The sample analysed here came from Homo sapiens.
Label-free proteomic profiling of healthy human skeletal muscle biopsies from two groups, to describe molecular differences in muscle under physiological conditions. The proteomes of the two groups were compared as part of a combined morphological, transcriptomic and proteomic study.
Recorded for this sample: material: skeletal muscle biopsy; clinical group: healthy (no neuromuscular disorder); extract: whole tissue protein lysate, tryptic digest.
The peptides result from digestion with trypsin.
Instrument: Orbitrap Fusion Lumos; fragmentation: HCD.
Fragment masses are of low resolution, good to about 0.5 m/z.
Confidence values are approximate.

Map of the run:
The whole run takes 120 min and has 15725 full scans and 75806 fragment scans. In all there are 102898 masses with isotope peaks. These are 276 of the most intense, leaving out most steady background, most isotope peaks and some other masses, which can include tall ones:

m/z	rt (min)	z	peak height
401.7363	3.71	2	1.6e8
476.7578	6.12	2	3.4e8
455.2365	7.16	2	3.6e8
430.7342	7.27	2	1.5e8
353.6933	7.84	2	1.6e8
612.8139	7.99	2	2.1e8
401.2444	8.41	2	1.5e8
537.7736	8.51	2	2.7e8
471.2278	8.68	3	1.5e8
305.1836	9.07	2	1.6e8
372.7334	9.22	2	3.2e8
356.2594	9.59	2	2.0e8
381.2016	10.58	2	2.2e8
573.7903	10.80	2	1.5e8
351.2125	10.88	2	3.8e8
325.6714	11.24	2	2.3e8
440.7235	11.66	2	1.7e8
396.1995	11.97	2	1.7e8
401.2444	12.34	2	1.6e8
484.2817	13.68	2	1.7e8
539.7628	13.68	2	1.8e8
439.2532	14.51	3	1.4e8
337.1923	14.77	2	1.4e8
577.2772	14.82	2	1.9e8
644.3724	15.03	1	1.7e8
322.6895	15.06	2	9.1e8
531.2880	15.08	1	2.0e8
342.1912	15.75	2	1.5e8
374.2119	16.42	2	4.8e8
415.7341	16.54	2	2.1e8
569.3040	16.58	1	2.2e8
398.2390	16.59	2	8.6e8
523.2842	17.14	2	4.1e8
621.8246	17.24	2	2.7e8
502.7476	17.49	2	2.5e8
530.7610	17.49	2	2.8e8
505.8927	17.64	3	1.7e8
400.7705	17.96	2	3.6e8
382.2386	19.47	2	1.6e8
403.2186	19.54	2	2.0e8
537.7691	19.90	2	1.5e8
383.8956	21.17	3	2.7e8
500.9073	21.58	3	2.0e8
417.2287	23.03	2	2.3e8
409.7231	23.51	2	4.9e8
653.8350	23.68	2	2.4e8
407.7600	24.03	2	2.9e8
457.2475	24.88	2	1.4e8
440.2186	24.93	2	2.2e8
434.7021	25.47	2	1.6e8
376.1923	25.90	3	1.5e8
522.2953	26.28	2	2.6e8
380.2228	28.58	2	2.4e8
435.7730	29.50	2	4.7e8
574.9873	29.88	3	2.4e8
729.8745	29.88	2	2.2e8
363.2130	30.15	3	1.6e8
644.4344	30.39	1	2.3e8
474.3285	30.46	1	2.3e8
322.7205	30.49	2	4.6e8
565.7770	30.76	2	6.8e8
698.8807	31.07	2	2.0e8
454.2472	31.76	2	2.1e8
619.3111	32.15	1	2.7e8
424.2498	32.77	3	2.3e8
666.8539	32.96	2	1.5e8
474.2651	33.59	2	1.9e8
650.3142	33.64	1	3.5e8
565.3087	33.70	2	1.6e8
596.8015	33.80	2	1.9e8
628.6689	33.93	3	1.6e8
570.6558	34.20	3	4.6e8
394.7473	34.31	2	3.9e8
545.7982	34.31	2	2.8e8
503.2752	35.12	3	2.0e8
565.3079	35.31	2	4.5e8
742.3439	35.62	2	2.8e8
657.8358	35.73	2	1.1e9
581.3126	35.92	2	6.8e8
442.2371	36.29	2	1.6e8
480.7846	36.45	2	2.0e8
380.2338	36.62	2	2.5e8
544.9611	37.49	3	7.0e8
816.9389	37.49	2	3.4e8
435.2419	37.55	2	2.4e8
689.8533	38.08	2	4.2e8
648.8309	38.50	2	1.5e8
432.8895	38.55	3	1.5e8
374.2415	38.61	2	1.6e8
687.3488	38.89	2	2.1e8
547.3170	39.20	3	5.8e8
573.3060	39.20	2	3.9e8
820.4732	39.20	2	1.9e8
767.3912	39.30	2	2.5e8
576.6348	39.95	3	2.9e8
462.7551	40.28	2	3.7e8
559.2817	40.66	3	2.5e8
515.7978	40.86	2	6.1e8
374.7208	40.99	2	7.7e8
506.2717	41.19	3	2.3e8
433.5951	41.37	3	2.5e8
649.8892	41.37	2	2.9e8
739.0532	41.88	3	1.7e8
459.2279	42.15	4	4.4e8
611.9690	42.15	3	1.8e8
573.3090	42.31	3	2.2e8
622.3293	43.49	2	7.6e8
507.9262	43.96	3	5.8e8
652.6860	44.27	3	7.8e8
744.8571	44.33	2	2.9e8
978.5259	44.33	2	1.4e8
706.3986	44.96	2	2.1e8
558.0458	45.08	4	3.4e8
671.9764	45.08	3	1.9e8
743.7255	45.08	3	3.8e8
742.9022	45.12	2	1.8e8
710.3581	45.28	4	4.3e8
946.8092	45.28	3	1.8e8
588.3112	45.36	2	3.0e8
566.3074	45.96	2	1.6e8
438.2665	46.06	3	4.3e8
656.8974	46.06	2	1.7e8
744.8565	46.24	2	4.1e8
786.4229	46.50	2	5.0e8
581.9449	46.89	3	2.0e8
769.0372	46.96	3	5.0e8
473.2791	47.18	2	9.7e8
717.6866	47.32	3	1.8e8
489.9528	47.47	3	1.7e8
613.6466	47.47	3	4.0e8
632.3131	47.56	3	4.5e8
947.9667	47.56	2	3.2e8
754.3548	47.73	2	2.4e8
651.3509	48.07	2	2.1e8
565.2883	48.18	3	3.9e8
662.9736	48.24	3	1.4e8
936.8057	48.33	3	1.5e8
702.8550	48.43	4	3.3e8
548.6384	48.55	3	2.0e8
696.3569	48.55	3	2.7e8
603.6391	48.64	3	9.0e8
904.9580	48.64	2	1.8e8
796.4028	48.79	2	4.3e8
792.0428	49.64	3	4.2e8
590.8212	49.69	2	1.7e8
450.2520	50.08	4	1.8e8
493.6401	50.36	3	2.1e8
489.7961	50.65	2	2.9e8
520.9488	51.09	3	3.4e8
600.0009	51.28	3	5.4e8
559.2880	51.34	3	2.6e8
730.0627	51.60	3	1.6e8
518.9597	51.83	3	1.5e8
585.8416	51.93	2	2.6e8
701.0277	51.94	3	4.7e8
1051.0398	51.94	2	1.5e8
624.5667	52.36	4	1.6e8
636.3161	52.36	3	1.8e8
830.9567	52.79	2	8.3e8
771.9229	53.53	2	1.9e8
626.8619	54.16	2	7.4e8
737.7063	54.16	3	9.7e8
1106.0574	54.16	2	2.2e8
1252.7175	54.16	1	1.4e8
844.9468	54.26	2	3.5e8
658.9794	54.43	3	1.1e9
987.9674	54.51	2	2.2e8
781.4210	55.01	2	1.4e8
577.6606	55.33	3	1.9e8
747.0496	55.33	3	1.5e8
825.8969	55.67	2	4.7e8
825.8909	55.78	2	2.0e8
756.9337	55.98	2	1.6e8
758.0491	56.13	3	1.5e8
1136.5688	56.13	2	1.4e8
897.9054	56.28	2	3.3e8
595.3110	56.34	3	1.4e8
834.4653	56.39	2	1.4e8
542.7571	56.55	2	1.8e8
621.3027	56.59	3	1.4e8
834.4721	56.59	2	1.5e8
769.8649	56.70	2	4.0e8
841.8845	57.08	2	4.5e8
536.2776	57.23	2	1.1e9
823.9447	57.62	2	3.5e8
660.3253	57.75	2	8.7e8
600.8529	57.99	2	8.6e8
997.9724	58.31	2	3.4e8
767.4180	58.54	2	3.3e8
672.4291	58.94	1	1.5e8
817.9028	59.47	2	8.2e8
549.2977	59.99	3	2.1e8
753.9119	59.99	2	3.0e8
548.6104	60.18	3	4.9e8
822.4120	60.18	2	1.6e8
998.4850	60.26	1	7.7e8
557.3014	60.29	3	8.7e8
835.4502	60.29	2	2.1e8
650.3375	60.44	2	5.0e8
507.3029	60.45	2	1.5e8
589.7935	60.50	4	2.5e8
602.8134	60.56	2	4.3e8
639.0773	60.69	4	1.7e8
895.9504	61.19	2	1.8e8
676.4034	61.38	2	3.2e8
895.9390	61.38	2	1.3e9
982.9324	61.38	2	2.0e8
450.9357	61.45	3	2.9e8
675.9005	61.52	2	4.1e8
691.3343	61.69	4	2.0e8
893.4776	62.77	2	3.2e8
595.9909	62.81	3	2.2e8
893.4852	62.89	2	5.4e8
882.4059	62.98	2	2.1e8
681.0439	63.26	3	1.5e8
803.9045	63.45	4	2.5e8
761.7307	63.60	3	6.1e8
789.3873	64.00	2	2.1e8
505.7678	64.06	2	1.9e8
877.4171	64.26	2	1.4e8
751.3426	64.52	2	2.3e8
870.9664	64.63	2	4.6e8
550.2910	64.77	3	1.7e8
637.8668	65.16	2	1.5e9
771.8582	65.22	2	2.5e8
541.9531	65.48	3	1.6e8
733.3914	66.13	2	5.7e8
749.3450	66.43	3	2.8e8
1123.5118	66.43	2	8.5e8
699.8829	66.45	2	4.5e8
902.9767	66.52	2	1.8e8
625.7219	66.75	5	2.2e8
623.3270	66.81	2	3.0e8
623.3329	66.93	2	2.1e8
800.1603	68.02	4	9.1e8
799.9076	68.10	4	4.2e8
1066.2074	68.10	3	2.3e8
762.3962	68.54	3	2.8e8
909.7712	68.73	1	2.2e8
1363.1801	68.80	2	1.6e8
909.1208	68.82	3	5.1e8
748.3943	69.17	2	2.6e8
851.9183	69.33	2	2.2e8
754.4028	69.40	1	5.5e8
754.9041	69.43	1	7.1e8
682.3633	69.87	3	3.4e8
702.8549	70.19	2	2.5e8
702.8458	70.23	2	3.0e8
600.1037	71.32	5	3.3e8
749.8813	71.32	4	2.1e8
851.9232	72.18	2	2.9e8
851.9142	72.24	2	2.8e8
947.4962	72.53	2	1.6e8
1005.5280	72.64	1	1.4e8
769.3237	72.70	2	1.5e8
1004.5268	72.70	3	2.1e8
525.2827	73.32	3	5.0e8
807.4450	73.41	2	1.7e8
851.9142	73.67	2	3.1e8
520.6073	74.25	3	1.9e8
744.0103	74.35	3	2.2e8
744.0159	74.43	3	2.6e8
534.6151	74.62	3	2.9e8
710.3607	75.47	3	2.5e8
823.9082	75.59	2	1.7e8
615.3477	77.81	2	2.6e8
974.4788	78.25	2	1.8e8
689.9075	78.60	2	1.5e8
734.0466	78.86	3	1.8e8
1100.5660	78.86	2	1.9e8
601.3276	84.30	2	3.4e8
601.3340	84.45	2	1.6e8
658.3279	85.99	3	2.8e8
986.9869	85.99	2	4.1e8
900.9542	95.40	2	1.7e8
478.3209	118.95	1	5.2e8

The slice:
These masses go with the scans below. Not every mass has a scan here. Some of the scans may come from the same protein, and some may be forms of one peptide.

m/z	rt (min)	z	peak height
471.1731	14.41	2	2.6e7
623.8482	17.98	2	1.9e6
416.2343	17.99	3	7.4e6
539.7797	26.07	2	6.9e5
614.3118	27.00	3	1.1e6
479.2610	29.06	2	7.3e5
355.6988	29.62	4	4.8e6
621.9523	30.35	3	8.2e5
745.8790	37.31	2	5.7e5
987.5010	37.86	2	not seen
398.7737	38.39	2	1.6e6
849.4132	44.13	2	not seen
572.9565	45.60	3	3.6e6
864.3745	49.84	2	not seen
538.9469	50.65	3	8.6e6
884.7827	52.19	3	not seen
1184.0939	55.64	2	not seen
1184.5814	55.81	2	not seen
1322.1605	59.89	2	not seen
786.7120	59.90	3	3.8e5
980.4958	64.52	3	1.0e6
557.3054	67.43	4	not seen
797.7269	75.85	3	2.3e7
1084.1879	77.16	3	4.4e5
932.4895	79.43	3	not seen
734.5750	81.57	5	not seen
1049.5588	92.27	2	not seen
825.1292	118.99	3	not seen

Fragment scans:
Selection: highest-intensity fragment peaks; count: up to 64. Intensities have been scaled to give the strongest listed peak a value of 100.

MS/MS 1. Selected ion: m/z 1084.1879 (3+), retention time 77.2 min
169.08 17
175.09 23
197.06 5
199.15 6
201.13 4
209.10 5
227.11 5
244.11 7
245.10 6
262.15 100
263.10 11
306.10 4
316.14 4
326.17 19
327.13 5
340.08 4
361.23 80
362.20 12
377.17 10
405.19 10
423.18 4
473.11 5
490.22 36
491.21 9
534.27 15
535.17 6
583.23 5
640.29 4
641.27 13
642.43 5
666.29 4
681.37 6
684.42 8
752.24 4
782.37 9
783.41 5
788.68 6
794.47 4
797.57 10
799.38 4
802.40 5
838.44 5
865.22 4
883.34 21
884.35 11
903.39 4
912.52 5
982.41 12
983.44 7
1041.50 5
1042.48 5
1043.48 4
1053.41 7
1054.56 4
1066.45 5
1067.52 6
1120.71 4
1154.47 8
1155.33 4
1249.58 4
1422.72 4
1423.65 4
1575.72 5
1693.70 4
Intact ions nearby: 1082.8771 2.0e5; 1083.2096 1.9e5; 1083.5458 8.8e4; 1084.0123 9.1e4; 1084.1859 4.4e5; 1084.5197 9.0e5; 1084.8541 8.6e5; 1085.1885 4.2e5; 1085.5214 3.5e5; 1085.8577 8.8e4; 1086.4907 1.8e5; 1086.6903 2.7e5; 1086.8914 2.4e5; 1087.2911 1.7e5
Best hit: EPPVEFTKPLEDQTVEEGATAVLEC(+47.98)EVSR, weak, 40%
Fragment annotation:
y2: 262.15
y3: 361.23
y4: 490.22
y1: 175.09
y7: 883.34
b5-H2O: 534.27
y5: 641.27
y8: 982.41
y3 M+1: 362.20
y7 M+1: 884.35
b4-H2O: 405.19
b14-H2O^2: 797.57
y4 M+1: 491.21
b7-H2O: 782.37
y10: 1154.47
y9: 1053.41
y2-H2O: 244.11
b5-H2O M+1: 535.17
b6-H2O: 681.37
a2: 199.15
y5 M+1: 642.43
b2-H2O: 209.10
b7-H2O M+1: 783.41
y4-NH3: 473.11
b2: 227.11
b11-H2O: 1249.58
y6-H2O: 752.24
y9 M+1: 1054.56
b3-H2O: 306.10
b4: 423.18
y10 M+1: 1155.33

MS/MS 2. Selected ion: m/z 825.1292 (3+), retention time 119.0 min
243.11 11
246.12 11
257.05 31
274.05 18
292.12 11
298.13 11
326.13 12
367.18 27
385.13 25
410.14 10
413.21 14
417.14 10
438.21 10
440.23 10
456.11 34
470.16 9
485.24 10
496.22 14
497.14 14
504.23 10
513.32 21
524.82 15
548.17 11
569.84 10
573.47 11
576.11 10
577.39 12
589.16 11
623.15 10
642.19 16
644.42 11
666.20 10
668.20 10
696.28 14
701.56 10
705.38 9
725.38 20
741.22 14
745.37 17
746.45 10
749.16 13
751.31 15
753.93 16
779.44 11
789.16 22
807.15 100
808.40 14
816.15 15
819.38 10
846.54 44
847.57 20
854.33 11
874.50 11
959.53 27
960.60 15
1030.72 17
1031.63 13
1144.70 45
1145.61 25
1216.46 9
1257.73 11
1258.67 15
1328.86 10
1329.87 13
Best hit: (+27.99)-LDQAGEVLYQALNAITTAILTVK, strong, 90%
Fragment annotation:
y11: 1144.70
y8: 846.54
b4: 456.11
b2: 257.05
y9: 959.53
b3-H2O: 367.18
b3: 385.13
b5: 513.32
y8 M+1: 847.57
y7: 745.37
y10: 1030.72
b6: 642.19
y9 M+1: 960.60
b7: 741.22
b5-NH3: 496.22
y10 M+1: 1031.63
y2: 246.12
b8: 854.33
y6: 644.42
y12: 1257.73
y13: 1328.86
a5: 485.24
precursor-H2O^3: 819.38
y7 M+1: 746.45
b11: 1216.46

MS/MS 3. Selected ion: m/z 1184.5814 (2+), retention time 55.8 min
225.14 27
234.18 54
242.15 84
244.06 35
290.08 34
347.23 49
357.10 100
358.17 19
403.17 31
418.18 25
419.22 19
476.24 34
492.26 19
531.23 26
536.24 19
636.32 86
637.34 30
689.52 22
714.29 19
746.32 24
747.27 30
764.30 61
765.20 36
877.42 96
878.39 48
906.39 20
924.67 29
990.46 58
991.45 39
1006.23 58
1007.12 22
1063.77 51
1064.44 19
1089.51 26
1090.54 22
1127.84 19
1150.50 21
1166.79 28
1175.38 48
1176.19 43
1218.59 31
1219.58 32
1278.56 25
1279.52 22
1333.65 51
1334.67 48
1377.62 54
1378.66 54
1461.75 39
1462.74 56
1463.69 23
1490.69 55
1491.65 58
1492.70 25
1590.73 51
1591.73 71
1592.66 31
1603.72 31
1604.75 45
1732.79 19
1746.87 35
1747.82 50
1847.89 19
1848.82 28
Best hit: LQDYTGVEKDEVILQ(+0.98)C(+57.02)EISK, weak, 45%; else LQDYTGVEKDEVILQC(+57.02)EISK as its M+1 isotope, very weak, 10%
Fragment annotation for the leading candidate:
b3: 357.10
y5: 636.32
b2: 242.15
y13: 1591.73
b13 M+1: 1491.65
y12: 1462.74
b13: 1490.69
y2: 234.18
b12: 1377.62
b12 M+1: 1378.66
y15: 1747.82
y3: 347.23
y11: 1334.67
precursor-H2O^2: 1175.38
y4: 476.24
y10: 1219.58
y13 M+1: 1592.66
b14: 1603.72
y5 M+1: 637.34
y6-H2O: 747.27
y16: 1848.82
b2-NH3: 225.14
b11: 1278.56
b13^2: 746.32
y12 M+1: 1463.69
b12^2: 689.52
y9: 1090.54
b11 M+1: 1279.52
b8: 906.39
b15: 1732.79
a4: 492.26
b3 M+1: 358.17
y18^2: 1064.44

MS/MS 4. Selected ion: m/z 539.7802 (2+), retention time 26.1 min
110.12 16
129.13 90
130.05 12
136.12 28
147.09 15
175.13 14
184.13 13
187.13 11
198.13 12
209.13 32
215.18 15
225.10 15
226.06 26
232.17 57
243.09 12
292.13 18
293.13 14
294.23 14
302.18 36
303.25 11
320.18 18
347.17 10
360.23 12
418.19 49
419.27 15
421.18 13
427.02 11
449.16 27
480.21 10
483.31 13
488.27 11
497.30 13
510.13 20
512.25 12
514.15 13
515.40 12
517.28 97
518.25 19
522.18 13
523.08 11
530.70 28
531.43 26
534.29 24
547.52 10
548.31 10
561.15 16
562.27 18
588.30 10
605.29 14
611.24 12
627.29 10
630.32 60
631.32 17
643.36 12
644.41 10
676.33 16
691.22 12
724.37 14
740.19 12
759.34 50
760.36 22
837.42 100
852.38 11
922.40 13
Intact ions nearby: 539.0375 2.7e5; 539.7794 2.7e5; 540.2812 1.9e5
Best hit: K(+27.99)YEIVADGR, weak, 40%; else (+27.99)-KYEIVADGR, weak, 40%
Fragment annotation for the leading candidate:
y5: 517.28
a1: 129.13
y6: 630.32
y2: 232.17
y7: 759.34
y4: 418.19
b2-H2O: 302.18
precursor-H2O^2: 530.70
immonium Y: 136.12
b3: 449.16
y7 M+1: 760.36
y5 M+1: 518.25
a2: 292.13
b2: 320.18
b4: 562.27
y6 M+1: 631.32
y4 M+1: 419.27
y1: 175.13
a3: 421.18
y8: 922.40
b5-H2O: 643.36
y3: 347.17

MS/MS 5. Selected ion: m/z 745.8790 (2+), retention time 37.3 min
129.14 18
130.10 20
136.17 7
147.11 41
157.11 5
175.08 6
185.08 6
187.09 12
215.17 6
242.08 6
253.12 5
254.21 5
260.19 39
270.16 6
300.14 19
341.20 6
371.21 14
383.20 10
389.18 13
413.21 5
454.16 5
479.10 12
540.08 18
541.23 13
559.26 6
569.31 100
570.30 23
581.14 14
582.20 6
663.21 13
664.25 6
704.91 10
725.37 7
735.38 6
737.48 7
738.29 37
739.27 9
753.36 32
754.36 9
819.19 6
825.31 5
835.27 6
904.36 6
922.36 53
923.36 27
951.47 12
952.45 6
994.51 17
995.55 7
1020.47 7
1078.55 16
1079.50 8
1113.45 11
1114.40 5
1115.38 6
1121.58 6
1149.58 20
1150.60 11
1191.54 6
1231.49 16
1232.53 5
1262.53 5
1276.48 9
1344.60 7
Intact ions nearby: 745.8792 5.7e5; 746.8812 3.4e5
Best hit: GELLRPSPTC(+47.98)EIK, strong, 90%
Fragment annotation:
b5: 569.31
y8: 922.36
y1: 147.11
y2: 260.19
y6: 738.29
b7: 753.36
y8 M+1: 923.36
b5 M+1: 570.30
y1-NH3: 130.10
b3: 300.14
y1-H2O: 129.14
y4 or y9^2: 540.08
y9: 1078.55
b11: 1231.49
y3-H2O: 371.21
y3: 389.18
b9: 951.47
b2: 187.09
y6 M+1: 739.27
b7 M+1: 754.36
y9 M+1: 1079.50
a7: 725.37
b12: 1344.60
y10: 1191.54
b9 M+1: 952.45
b7-H2O: 735.38
y8-H2O: 904.36
y2-H2O: 242.08
b11 M+1: 1232.53
b4: 413.21
y7: 825.31

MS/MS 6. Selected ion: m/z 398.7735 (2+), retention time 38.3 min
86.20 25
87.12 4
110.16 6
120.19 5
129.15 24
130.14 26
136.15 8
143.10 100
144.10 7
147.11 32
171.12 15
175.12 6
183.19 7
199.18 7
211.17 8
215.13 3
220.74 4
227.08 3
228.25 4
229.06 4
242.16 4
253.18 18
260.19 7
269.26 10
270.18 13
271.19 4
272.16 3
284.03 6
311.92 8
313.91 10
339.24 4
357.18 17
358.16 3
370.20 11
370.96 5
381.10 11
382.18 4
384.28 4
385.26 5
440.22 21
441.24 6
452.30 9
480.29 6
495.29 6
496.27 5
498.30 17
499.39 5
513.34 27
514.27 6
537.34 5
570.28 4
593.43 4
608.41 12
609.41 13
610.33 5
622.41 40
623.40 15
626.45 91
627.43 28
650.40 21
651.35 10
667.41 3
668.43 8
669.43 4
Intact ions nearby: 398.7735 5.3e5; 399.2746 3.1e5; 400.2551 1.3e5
Best hit: GLLRPLK, very strong, 99%
Fragment annotation:
a2: 143.10
y5: 626.45
a6: 622.41
y1: 147.11
y5 M+1: 627.43
y4: 513.34
y1-NH3: 130.14
immonium L/I: 86.20
y1-H2O: 129.15
b4: 440.22
b6: 650.40
y3: 357.18
b2: 171.12
y5-NH3: 609.41
y6^2: 370.20
y5^2: 313.91
b6 M+1: 651.35
b5^2: 269.26
y2: 260.19
y4 M+1: 514.27
y4-H2O: 495.29
b4 M+1: 441.24
y5-NH3 M+1: 610.33
b5: 537.34
y3-H2O: 339.24
y2-H2O: 242.16
y3 M+1: 358.16

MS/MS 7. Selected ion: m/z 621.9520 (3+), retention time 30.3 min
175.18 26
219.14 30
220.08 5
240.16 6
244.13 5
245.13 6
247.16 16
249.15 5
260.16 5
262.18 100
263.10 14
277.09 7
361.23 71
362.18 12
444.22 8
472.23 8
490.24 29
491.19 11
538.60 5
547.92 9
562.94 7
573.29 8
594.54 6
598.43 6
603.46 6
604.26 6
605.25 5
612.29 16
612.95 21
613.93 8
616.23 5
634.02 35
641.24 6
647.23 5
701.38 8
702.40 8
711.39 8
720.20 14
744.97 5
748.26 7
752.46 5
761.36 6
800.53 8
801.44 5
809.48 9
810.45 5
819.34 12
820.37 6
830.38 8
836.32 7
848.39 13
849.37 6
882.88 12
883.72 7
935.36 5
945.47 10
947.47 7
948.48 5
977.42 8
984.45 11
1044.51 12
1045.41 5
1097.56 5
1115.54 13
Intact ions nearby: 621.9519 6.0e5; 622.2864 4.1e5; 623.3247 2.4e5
Best hit: VFEKDEAKFEC(+47.98)EVSR, strong, 90%
Fragment annotation:
y2: 262.18
y3: 361.23
a2: 219.14
y4: 490.24
y1: 175.18
b2: 247.16
b10^2: 612.29
y3 M+1: 362.18
y14^2: 882.88
b7: 819.34
y4 M+1: 491.19
y13^2: 809.48
b9^2: 547.92
y13-H2O^2: 800.53
y4-H2O: 472.23
b8: 947.47
b6: 748.26
y5: 641.24
b7 M+1: 820.37
y2-NH3: 245.13
y2-H2O: 244.13
b8 M+1: 948.48
y12^2: 744.97
b12^2: 752.46

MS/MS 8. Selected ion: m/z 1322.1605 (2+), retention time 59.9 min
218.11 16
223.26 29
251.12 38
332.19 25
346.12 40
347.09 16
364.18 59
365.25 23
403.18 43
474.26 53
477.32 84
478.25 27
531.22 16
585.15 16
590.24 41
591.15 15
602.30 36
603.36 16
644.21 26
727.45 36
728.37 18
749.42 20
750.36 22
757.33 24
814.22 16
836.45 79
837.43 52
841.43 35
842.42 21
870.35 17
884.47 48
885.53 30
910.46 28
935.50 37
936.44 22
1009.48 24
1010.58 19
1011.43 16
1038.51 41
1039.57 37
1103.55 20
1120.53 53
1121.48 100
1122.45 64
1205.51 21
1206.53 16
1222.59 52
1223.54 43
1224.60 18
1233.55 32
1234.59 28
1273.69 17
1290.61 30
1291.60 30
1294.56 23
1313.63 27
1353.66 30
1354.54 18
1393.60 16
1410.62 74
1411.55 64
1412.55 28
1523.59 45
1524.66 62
Best hit: HILILHNC(+47.98)QLGMTGEVSFQAANAK, strong, 85%
Fragment annotation:
y11: 1121.48
b4: 477.32
y8: 836.45
y14: 1410.62
y11 M+1: 1122.45
y14 M+1: 1411.55
b3: 364.18
y5: 474.26
b9: 1120.53
y8 M+1: 837.43
y12: 1222.59
y15: 1523.59
y12 M+1: 1223.54
y4: 403.18
b5: 590.24
b3-H2O: 346.12
b2: 251.12
y9: 935.50
b6: 727.45
y6: 602.30
b7: 841.43
b10: 1233.55
y13: 1353.66
b11 M+1: 1291.60
b11: 1290.61
a2: 223.26
b10 M+1: 1234.59
b4 M+1: 478.25
y3: 332.19
y9 M+1: 936.44
b7 M+1: 842.42
y7: 749.42
b9-NH3 or y11-H2O: 1103.55
y13 M+1: 1354.54
b6 M+1: 728.37
b11-NH3: 1273.69
y6 M+1: 603.36
y14-NH3: 1393.60
y2: 218.11
b5 M+1: 591.15

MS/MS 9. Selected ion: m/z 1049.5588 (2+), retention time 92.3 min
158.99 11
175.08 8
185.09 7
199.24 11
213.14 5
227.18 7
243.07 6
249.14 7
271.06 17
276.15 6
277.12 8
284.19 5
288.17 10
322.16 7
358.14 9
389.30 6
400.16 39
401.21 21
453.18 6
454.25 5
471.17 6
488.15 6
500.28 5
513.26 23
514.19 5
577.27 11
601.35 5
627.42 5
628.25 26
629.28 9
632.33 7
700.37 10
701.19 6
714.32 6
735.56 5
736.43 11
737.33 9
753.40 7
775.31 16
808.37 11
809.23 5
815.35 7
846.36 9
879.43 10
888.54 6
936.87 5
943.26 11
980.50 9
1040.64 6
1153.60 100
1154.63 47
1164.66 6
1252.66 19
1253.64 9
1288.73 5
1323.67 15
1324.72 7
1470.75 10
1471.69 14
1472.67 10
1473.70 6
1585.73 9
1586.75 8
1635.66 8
Best hit: (+27.99)-EIELDFAVPLKDVTVPER, strong, 90%
Fragment annotation:
y10: 1153.60
y10 M+1: 1154.63
b3: 400.16
b5: 628.25
b4: 513.26
y3: 401.21
y11: 1252.66
b2: 271.06
b6: 775.31
y12: 1323.67
y10^2: 577.27
y13: 1470.75
y6: 700.37
y11 M+1: 1253.64
y14: 1585.73
b5 M+1: 629.28
b7: 846.36
y1: 175.08
y14 M+1: 1586.75
y12 M+1: 1324.72
y7: 815.35
a2: 243.07
precursor-H2O^2: 1040.64
y6 M+1: 701.19
y4: 500.28
b4 M+1: 514.19
y5: 601.35

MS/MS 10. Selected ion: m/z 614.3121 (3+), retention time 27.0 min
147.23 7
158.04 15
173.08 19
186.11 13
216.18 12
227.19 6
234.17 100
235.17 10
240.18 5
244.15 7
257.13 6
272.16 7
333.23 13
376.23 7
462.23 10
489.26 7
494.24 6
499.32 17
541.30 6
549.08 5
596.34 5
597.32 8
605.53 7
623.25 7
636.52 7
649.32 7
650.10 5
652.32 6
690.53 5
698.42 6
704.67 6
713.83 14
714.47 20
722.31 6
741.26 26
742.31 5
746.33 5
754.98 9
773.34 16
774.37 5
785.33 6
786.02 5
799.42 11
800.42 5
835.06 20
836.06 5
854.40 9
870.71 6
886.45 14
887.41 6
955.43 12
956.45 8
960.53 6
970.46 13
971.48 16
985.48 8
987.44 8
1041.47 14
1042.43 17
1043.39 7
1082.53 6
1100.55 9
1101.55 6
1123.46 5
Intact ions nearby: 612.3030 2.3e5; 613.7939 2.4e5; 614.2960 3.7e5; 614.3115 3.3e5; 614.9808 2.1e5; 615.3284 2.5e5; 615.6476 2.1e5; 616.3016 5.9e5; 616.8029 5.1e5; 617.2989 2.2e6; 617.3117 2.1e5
Best hit: TAVEKDEITLKC(+47.98)EVSK, strong, 90%
Fragment annotation:
y2: 234.17
y6: 741.26
y14^2: 835.06
b2: 173.08
b7: 773.34
b8: 886.45
y3: 333.23
b9-NH3: 970.46
y8: 955.43
y2-H2O: 216.18
y4: 462.23
b10: 1100.55
b13^2: 754.98
y7: 854.40
b9: 987.44
y8 M+1: 956.45
b3: 272.16
y1: 147.23
a3: 244.15
b10 M+1: 1101.55
b9^2: 494.24
b8 M+1: 887.41
y13^2: 785.33
b10-H2O: 1082.53
b7 M+1: 774.37
b12^2: 690.53
y6 M+1: 742.31

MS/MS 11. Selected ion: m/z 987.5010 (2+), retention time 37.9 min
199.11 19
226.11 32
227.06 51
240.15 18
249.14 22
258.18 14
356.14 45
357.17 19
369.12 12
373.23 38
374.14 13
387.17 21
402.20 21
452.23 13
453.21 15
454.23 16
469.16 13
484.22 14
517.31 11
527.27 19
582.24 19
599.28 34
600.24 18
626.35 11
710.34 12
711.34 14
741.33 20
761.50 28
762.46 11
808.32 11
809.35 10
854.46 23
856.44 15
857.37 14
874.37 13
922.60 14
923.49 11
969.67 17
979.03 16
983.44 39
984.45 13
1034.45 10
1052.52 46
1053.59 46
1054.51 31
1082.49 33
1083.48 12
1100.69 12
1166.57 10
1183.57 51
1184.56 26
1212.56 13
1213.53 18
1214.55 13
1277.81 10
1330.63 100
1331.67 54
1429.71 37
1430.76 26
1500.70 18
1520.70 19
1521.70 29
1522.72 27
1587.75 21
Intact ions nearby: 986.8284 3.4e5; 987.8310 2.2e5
Best hit: EKESAVFTVELSHDNIR, very strong, 99%
Fragment annotation:
y11: 1330.63
y11 M+1: 1331.67
y10: 1183.57
y8: 983.44
y12: 1429.71
y9: 1082.49
y10 M+1: 1184.56
y12 M+1: 1430.76
y7: 854.46
b3: 387.17
y14: 1587.75
y3: 402.20
y6: 741.33
b5-H2O: 527.27
b2-H2O: 240.15
y13: 1500.70
b2: 258.18
b8-H2O: 874.37
y8 M+1: 984.45
y9 M+1: 1083.48
b3-H2O: 369.12
y4: 517.31
b6-H2O: 626.35
y10-NH3: 1166.57

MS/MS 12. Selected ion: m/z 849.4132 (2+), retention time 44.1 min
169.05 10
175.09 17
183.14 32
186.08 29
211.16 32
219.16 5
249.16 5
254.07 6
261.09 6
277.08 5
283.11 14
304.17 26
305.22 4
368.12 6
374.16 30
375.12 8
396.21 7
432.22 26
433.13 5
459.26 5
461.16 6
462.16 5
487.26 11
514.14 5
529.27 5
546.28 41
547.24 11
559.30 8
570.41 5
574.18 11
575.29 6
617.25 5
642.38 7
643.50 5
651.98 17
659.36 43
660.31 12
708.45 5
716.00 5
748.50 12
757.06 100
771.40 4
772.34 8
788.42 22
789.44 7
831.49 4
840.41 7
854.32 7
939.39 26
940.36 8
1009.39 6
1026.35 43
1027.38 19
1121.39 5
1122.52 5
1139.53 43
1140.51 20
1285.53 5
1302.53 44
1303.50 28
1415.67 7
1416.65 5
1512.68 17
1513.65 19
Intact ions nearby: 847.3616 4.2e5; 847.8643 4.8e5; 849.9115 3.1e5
Best hit: GQPLYLSC(+47.98)ELNKER, strong, 90%
Fragment annotation:
y12^2: 757.06
y10: 1302.53
y5: 659.36
y8: 1026.35
y9: 1139.53
y4: 546.28
b2: 186.08
y10 M+1: 1303.50
y2: 304.17
y3: 432.22
y7: 939.39
y6: 788.42
y9 M+1: 1140.51
y12 M+1: 1513.65
y8 M+1: 1027.38
y1: 175.09
y12: 1512.68
y10^2: 651.98
b3: 283.11
y5 M+1: 660.31
y4 M+1: 547.24
b2-NH3: 169.05
b5: 559.30
y7 M+1: 940.36
b4: 396.21
y11: 1415.67
precursor-H2O^2: 840.41
y5-NH3: 642.38
y6 M+1: 789.44
a4: 368.12
y8-NH3: 1009.39
y7-H2O^2: 461.16
y9-NH3: 1122.52
y10-NH3: 1285.53
y9^2: 570.41
y4-NH3: 529.27
y11 M+1: 1416.65
y3 M+1: 433.13
y11^2: 708.45
y6-NH3: 771.40

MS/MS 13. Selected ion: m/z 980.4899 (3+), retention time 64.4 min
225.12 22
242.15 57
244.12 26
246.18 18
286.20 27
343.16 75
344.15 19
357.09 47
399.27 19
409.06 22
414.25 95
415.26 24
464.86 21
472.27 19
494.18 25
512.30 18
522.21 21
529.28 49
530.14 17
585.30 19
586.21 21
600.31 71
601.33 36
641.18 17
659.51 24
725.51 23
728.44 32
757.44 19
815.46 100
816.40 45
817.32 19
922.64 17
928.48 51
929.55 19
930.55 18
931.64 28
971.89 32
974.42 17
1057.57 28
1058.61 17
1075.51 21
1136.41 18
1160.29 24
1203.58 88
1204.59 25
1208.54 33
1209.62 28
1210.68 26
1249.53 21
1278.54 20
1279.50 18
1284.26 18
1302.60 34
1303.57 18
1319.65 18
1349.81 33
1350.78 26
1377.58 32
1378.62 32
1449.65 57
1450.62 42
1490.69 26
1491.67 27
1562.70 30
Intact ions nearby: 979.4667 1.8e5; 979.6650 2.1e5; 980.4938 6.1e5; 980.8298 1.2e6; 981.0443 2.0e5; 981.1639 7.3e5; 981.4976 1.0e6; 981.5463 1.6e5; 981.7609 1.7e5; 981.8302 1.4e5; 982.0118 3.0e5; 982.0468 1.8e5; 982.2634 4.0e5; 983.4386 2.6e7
Best hit: LQDYTGVEKDEVILQC(+47.98)EISKADAPVK, strong, 90%
Fragment annotation:
y8: 815.46
y4: 414.25
y3: 343.16
y6: 600.31
b2: 242.15
y13: 1449.65
y9: 928.48
y5: 529.28
b3: 357.09
y8 M+1: 816.40
y13 M+1: 1450.62
y6 M+1: 601.33
y11: 1208.54
y24^2: 1349.81
b12 M+1: 1378.62
b12: 1377.58
y7: 728.44
y14: 1562.70
y10: 1057.57
y11 M+1: 1209.62
b13 M+1: 1491.67
b13: 1490.69
y4 M+1: 415.26
y21^2: 1160.29
y13^2: 725.51
b2-NH3: 225.12
y9^2: 464.86
b11: 1278.54
y9 M+1: 929.55
b11 M+1: 1279.50
y5-NH3: 512.30
y2: 246.18
y12-NH3: 1319.65
y10 M+1: 1058.61
y5 M+1: 530.14
precursor-H2O^3: 974.42

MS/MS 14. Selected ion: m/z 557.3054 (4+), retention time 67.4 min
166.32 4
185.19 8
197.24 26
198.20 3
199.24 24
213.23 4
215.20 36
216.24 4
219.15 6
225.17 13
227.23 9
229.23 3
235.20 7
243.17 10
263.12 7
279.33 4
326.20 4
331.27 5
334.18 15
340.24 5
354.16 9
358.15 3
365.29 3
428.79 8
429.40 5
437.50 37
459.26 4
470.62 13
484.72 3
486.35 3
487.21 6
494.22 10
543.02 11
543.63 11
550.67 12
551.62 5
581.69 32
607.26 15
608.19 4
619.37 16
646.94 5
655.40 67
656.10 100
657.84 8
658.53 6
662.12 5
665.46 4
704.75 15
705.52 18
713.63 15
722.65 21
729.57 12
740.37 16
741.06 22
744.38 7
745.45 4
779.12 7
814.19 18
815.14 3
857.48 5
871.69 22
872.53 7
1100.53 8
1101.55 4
Best hit: EIELDFAVPLKDVTVPERR, strong, 90%
Fragment annotation:
y11^2: 655.40
y11^3: 437.50
a2: 215.20
y15^3: 581.69
y15^2: 871.69
y14^2: 814.19
y13^2 or y6-NH3: 740.37
b11-H2O^2 or y16^3: 619.37
y10^2: 607.26
y12^2: 704.75
b2-H2O: 225.17
y12^3: 470.62
y9^2: 550.67
y14^3: 543.02
y13^3: 494.22
b2: 243.17
b3-H2O: 354.16
y7^2: 428.79
y2: 331.27
y2^2: 166.32
y4^2: 279.33
y8^2: 486.35

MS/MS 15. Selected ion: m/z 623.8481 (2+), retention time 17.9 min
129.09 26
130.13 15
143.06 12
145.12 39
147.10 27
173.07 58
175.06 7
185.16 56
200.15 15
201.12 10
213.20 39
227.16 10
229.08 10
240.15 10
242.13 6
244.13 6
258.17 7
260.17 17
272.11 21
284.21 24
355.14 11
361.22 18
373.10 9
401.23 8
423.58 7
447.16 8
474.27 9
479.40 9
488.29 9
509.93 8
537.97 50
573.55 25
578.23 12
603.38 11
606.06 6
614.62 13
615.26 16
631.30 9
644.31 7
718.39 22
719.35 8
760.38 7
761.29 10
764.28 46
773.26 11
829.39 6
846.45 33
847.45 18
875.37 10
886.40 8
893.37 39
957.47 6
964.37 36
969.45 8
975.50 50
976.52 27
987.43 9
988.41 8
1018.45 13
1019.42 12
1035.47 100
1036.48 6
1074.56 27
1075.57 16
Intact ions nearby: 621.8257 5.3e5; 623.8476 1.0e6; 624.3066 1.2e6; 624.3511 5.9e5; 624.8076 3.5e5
Compared with scan 10, the neutral mass is about 594.23 Da lighter. Shared peaks include that scan's b2, b3, b7, b8, b9 and y1. Moved by the same mass, divided by the ion's charge: scan 10's y7 to 260.17 (y2 here), y8 to 361.22 (y3 here), y13^2 to 488.29 (y8^2 here), y14^2 to 537.97 (y9^2 here).
Best hit: TAVEKDEITLK, very strong, 99%
Fragment annotation:
b2: 173.07
y8: 975.50
y9^2: 537.97
a2: 145.12
y7: 846.45
y9: 1074.56
y1: 147.10
y8 M+1: 976.52
y1-H2O: 129.09
y10^2: 573.55
y6: 718.39
b3: 272.11
y3: 361.22
y7 M+1: 847.45
y2: 260.17
y9 M+1: 1075.57
b7: 773.26
y5: 603.38
b9: 987.43
a4: 373.10
y8^2: 488.29
y4: 474.27
b8: 886.40
b4: 401.23
y6 M+1: 719.35
b9-H2O: 969.45
y7^2: 423.58
b6: 644.31
y7-NH3: 829.39
y2-H2O: 242.13
y8-H2O: 957.47
a3: 244.13

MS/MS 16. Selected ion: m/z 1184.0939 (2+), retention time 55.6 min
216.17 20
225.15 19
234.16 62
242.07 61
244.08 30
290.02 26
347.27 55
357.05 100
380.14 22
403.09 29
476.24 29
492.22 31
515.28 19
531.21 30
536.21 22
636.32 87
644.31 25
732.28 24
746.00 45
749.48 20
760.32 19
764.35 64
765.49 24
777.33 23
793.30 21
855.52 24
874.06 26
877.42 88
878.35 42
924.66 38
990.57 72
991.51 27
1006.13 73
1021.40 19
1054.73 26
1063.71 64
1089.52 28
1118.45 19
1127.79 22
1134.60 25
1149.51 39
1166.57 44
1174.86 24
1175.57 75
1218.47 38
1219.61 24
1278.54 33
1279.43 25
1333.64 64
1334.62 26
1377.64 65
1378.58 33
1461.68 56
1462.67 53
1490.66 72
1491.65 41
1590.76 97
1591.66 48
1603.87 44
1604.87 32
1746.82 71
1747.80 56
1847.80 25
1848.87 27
Relative to scan 13, this peptide measures about 572.27 Da lighter. Recurring here: that scan's b2, b3, b11, b12 and b13. Shifted by that mass, divided by the ion's charge: that scan's y11 to 636.32 (y5 here), y13 to 877.42 (y7 here), y14 to 990.57 (y8 here), y21^2 to 874.06 (y15^2 here), y24^2 to 1063.71 (y18^2 here).
Best hit: LQDYTGVEKDEVILQC(+57.02)EISK, very strong, 99%
Fragment annotation:
b3: 357.05
y13: 1590.76
y7: 877.42
y5: 636.32
y17^2: 1006.13
b13: 1490.66
y8: 990.57
y15: 1746.82
b12: 1377.64
y18^2: 1063.71
y6: 764.35
y11: 1333.64
y2: 234.16
b2: 242.07
y15 M+1: 1747.80
y12: 1461.68
y3: 347.27
y12 M+1: 1462.67
y13 M+1: 1591.66
b13^2: 746.00
b14: 1603.87
y7 M+1: 878.35
b13 M+1: 1491.65
b10: 1149.51
y10: 1218.47
y16^2: 924.66
b11: 1278.54
b12 M+1: 1378.58
b14 M+1: 1604.87
a4: 492.22
y4: 476.24
y9: 1089.52
y16 M+1: 1848.87
y8 M+1: 991.51
y11 M+1: 1334.62
y18-H2O^2: 1054.73
y15^2: 874.06
y16: 1847.80
b11 M+1: 1279.43
y6 M+1: 765.49
y10 M+1: 1219.61
precursor-H2O^2: 1174.86
b7: 777.33
y19^2: 1127.79
a7: 749.48
y2-H2O: 216.17
b7-NH3: 760.32
b2-NH3: 225.15

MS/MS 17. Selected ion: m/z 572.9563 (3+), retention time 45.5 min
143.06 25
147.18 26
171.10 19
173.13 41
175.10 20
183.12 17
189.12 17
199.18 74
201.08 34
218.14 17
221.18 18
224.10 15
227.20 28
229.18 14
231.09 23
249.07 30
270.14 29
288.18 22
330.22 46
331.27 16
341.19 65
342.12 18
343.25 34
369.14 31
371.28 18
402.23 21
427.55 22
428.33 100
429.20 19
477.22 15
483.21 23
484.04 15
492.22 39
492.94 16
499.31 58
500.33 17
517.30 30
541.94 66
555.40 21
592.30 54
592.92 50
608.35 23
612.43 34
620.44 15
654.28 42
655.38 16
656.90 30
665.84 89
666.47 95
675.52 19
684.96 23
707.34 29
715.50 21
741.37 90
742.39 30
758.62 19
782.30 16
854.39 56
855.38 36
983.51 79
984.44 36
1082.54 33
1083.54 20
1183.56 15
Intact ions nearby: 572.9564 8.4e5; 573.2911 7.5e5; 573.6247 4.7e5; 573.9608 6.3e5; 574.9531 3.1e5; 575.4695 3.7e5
Against scan 11, this peptide measures about 257.14 Da lighter. Recurring here: that scan's y3, y4, y6, y7, y8, y9 and y10.
Best hit: ESAVFTVELSHDNIR, very strong, 98%
Fragment annotation:
y6: 741.37
y11^2: 665.84
y8: 983.51
y9^2: 541.94
y7: 854.39
y10^2: 592.30
y5: 654.28
y8^2: 492.22
y7 M+1: 855.38
y8 M+1: 984.44
y9: 1082.54
b4-H2O: 369.14
y4: 517.30
y11-H2O^2: 656.90
y6 M+1: 742.39
b3-H2O or y2-H2O: 270.14
y8-H2O^2: 483.21
y2: 288.18
y3: 402.23
y12^2 or b13^2: 715.50
y9 M+1: 1083.54
y1: 175.10
y6^2: 371.28
a2: 189.12
y5 M+1: 655.38
y10: 1183.56

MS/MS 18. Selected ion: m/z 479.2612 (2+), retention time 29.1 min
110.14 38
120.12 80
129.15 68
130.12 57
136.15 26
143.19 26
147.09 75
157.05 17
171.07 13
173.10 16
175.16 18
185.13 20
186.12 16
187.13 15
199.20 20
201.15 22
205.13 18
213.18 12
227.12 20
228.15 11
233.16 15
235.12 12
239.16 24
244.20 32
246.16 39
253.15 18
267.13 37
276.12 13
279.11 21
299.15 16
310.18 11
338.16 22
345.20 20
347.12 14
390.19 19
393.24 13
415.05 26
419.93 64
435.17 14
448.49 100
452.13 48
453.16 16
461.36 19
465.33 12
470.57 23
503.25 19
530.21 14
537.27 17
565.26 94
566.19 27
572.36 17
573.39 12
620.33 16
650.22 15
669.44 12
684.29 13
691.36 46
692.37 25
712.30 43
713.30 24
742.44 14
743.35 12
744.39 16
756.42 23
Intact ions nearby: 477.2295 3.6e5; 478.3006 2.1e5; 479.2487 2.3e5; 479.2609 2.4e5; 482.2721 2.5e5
Best hit: (+27.99)-THANLFVK, moderate, 80%
Fragment annotation:
b5: 565.26
immonium F: 120.12
y1: 147.09
y1-H2O: 129.15
b4: 452.13
y6: 691.36
b6: 712.30
y2: 246.16
immonium H: 110.14
b2: 267.13
b5 M+1: 566.19
y6 M+1: 692.37
a2: 239.16
b6 M+1: 713.30
b3: 338.16
y5: 620.33
b4 M+1: 453.16
b4-NH3: 435.17
y3: 393.24
a3: 310.18

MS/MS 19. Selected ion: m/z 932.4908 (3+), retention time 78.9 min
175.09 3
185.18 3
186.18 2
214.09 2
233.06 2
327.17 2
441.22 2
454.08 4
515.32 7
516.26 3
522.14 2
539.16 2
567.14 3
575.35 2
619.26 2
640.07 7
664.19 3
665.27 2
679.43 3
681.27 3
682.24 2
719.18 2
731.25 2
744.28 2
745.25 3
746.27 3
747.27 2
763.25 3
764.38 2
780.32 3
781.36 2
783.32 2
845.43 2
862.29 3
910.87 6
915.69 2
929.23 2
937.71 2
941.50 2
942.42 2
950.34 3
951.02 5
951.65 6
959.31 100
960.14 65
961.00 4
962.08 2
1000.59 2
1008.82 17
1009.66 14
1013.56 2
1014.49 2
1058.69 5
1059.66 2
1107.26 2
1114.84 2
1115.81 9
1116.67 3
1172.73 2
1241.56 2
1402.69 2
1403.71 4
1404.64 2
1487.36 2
Best hit: TSC(+47.98)NLNVVPPHVEFLRPLTDLQVR, strong, 85%
Fragment annotation:
y16^2: 959.31
y17^2: 1008.82
y4: 515.32
b4: 454.08
b7-NH3: 763.25
y1: 175.09
y11^2: 679.43
b5: 567.14
b7: 780.32
b6-NH3: 664.19
y4 M+1: 516.26
b6: 681.27
y8: 941.50
a5: 539.16
b7-NH3 M+1: 764.38

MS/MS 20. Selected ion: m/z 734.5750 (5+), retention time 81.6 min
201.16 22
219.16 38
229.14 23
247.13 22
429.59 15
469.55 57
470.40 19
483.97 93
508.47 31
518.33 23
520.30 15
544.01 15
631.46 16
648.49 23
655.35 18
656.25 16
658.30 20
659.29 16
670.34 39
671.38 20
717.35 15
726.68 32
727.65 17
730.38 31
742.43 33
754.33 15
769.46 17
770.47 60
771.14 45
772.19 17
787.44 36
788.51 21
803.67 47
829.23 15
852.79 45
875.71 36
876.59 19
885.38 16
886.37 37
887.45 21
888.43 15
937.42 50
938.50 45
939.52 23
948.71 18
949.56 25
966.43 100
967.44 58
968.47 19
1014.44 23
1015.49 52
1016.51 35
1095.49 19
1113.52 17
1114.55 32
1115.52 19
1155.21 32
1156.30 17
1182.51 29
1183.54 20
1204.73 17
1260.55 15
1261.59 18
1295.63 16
Best hit: VEKPLYGVEVFVGETAHFEIELSEPDVHGQWK, very strong, 99%
Fragment annotation:
y8: 966.43
y8^2: 483.97
y20^3: 770.47
y8 M+1: 967.44
b9: 1015.49
y21^3: 803.67
b8: 886.37
b7: 787.44
b9 M+1: 1016.51
y20^2: 1155.21
b10: 1114.55
b9^2: 508.47
b6: 730.38
y10: 1182.51
b2: 229.14
y4: 518.33
y11^2: 648.49
a2: 201.16
b8 M+1: 887.45
b7 M+1: 788.51
y10 M+1: 1183.54
y9: 1095.49
b10 M+1: 1115.52
y5: 655.35
b11: 1261.59
y13^2 or b7-H2O: 769.46
y21^2: 1204.73
b11^2: 631.46
y11: 1295.63
y6: 754.33

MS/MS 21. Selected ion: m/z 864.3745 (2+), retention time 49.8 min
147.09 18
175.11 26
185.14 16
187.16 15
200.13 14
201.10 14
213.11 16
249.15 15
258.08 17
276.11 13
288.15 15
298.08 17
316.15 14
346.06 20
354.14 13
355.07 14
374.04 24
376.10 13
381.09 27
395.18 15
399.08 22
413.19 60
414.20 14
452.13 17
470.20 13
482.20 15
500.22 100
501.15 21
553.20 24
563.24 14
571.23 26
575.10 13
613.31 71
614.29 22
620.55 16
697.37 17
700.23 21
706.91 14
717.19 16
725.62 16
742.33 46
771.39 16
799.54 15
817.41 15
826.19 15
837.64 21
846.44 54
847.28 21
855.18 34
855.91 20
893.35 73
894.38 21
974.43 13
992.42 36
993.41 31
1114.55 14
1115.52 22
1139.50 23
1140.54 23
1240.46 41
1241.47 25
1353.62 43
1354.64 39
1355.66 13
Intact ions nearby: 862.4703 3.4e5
Best hit: EGETATFVC(+47.98)ELSHEK, strong, 90%
Fragment annotation:
y4: 500.22
y7: 893.35
y5: 613.31
y3: 413.19
y6: 742.33
y10: 1240.46
y8: 992.42
precursor-H2O^2: 855.18
b6-H2O: 571.23
y10 M+1: 1241.47
y9: 1139.50
y5 M+1: 614.29
b4-H2O: 399.08
b10: 1115.52
y7 M+1: 894.38
y4 M+1: 501.15
y1: 147.09
b3-H2O: 298.08
y2-H2O: 258.08
y13^2: 771.39
y4-H2O: 482.20
b2: 187.16
y3-H2O: 395.18
b8-H2O: 817.41
a3: 288.15
y12^2: 706.91
y3 M+1: 414.20
b3: 316.15
b5-H2O: 470.20
y2: 276.11
y8-H2O: 974.43

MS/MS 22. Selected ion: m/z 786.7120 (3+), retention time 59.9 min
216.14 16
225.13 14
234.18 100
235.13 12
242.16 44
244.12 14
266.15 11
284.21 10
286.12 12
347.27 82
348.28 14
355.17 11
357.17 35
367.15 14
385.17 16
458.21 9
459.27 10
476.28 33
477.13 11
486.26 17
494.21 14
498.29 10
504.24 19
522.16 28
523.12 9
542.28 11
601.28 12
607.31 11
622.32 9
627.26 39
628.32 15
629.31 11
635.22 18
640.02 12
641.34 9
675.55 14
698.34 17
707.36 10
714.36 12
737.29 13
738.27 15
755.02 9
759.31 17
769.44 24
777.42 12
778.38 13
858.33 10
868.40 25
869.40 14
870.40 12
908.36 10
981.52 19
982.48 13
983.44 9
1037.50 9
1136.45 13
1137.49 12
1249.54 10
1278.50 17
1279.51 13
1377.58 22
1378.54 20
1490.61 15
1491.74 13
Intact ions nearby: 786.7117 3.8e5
Against scan 16, this peptide measures about 9.06 Da lighter. Shared peaks include scan 16's b3, b7, b11, b12, b13, y2, y3 and y4. Moved by the same mass: that scan's y5 to 627.26, y7 to 868.40, y8 to 981.52.
Best hit: LQDYTGVEKDEVILQC(+47.98)EISK, strong, 90%
Fragment annotation:
y2: 234.18
y3: 347.27
b2: 242.16
y5: 627.26
b3: 357.17
y4: 476.28
y7: 868.40
b12: 1377.58
b12 M+1: 1378.54
y8: 981.52
b11: 1278.50
b7-H2O: 759.31
y2-H2O: 216.14
y5 M+1: 628.32
y6-NH3: 738.27
b13: 1490.61
b2-NH3: 225.13
b13 M+1: 1491.74
y8 M+1: 982.48
b11 M+1: 1279.51
b11^2: 640.02
b7: 777.42
y4 M+1: 477.13
y4-NH3: 459.27
y4-H2O: 458.21

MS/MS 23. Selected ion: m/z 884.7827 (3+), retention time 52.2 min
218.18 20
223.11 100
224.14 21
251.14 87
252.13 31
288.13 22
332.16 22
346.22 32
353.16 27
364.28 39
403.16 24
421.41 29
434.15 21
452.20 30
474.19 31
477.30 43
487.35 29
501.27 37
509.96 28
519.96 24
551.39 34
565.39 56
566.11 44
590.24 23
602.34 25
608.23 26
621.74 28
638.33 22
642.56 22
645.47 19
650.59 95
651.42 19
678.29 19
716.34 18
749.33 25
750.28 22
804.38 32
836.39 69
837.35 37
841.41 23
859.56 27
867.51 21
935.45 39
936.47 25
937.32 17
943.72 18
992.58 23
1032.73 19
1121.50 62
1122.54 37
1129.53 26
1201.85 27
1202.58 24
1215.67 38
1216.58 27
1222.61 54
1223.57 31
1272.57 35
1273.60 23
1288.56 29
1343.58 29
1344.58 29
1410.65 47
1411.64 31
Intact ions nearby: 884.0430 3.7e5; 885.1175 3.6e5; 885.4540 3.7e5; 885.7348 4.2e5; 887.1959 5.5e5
Against scan 8, the neutral mass is about 9.02 Da heavier. Shared peaks include scan 8's y5, y6, y7, y8, y9, y11, y12 and y14. Shifted by that mass: scan 8's b9 to 1129.53.
Best hit: HILILHNC(+57.02)QLGMTGEVSFQAANAK, very strong, 99%
Fragment annotation:
a2: 223.11
b11^2: 650.59
b2: 251.14
y8: 836.39
y11: 1121.50
b9^2: 565.39
y12: 1222.61
y14: 1410.65
b4: 477.30
y9: 935.45
b3 or b6^2: 364.28
y8 M+1: 837.35
y11 M+1: 1122.54
b8^2: 501.27
b3-H2O: 346.22
y14 M+1: 1411.64
y5: 474.19
y12 M+1: 1223.57
b7^2: 421.41
b10^2: 621.74
b15^2: 859.56
y22^2: 1201.85
b9: 1129.53
y7: 749.33
y9 M+1: 936.47
y6: 602.34
y4: 403.16
b5: 590.24
b7: 841.41
y3: 332.16
y2: 218.18
b12^2: 716.34

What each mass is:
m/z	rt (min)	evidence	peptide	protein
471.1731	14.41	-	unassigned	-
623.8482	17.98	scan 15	TAVEKDEITLK	TTN
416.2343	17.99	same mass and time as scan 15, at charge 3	TAVEKDEITLK	TTN
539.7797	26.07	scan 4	K(+27.99)YEIVADGR (only a guess)	TTN, if the peptide is right
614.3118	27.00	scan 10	TAVEKDEITLKC(+47.98)EVSK	TTN
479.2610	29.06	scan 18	(+27.99)-THANLFVK (uncertain)	TTN, if the peptide is right
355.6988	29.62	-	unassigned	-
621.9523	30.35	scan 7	VFEKDEAKFEC(+47.98)EVSR	TTN
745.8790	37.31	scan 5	GELLRPSPTC(+47.98)EIK	TTN
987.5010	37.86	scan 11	EKESAVFTVELSHDNIR	TTN
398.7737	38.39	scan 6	GLLRPLK	TTN
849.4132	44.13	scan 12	GQPLYLSC(+47.98)ELNKER	TTN
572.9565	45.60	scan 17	ESAVFTVELSHDNIR	TTN
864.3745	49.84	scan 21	EGETATFVC(+47.98)ELSHEK	TTN
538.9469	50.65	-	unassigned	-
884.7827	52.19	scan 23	HILILHNC(+57.02)QLGMTGEVSFQAANAK	TTN
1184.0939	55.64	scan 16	LQDYTGVEKDEVILQC(+57.02)EISK	TTN
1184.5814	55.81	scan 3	LQDYTGVEKDEVILQ(+0.98)C(+57.02)EISK (only a guess)	TTN, if the peptide is right
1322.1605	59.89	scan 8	HILILHNC(+47.98)QLGMTGEVSFQAANAK	TTN
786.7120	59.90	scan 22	LQDYTGVEKDEVILQC(+47.98)EISK	TTN
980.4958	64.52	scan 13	LQDYTGVEKDEVILQC(+47.98)EISKADAPVK	TTN
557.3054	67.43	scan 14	EIELDFAVPLKDVTVPERR	TTN
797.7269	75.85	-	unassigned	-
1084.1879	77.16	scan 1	EPPVEFTKPLEDQTVEEGATAVLEC(+47.98)EVSR (only a guess)	TTN, if the peptide is right
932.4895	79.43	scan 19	TSC(+47.98)NLNVVPPHVEFLRPLTDLQVR	TTN
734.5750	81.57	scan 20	VEKPLYGVEVFVGETAHFEIELSEPDVHGQWK	TTN
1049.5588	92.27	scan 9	(+27.99)-EIELDFAVPLKDVTVPER	TTN
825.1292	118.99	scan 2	(+27.99)-LDQAGEVLYQALNAITTAILTVK	TTN

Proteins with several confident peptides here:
- Scans 2, 5, 6, 7, 8, 9, 10, 11, 12, 13, 14, 15, 16, 17, 19, 20, 21, 22 and 23: 17 peptides of Titin (TTN, Q8WZ42). These scans cover residues 12154-12167, 12360-12372, 12387-12428, 12514-12528, 12600-12615, 12680-12711, 12732-12755, 12778-12792, 12869-12885, 12951-12976, 13124-13130 and 13290-13313 of its 34350 residues. Scans 1, 3, 4 and 18 may belong here too.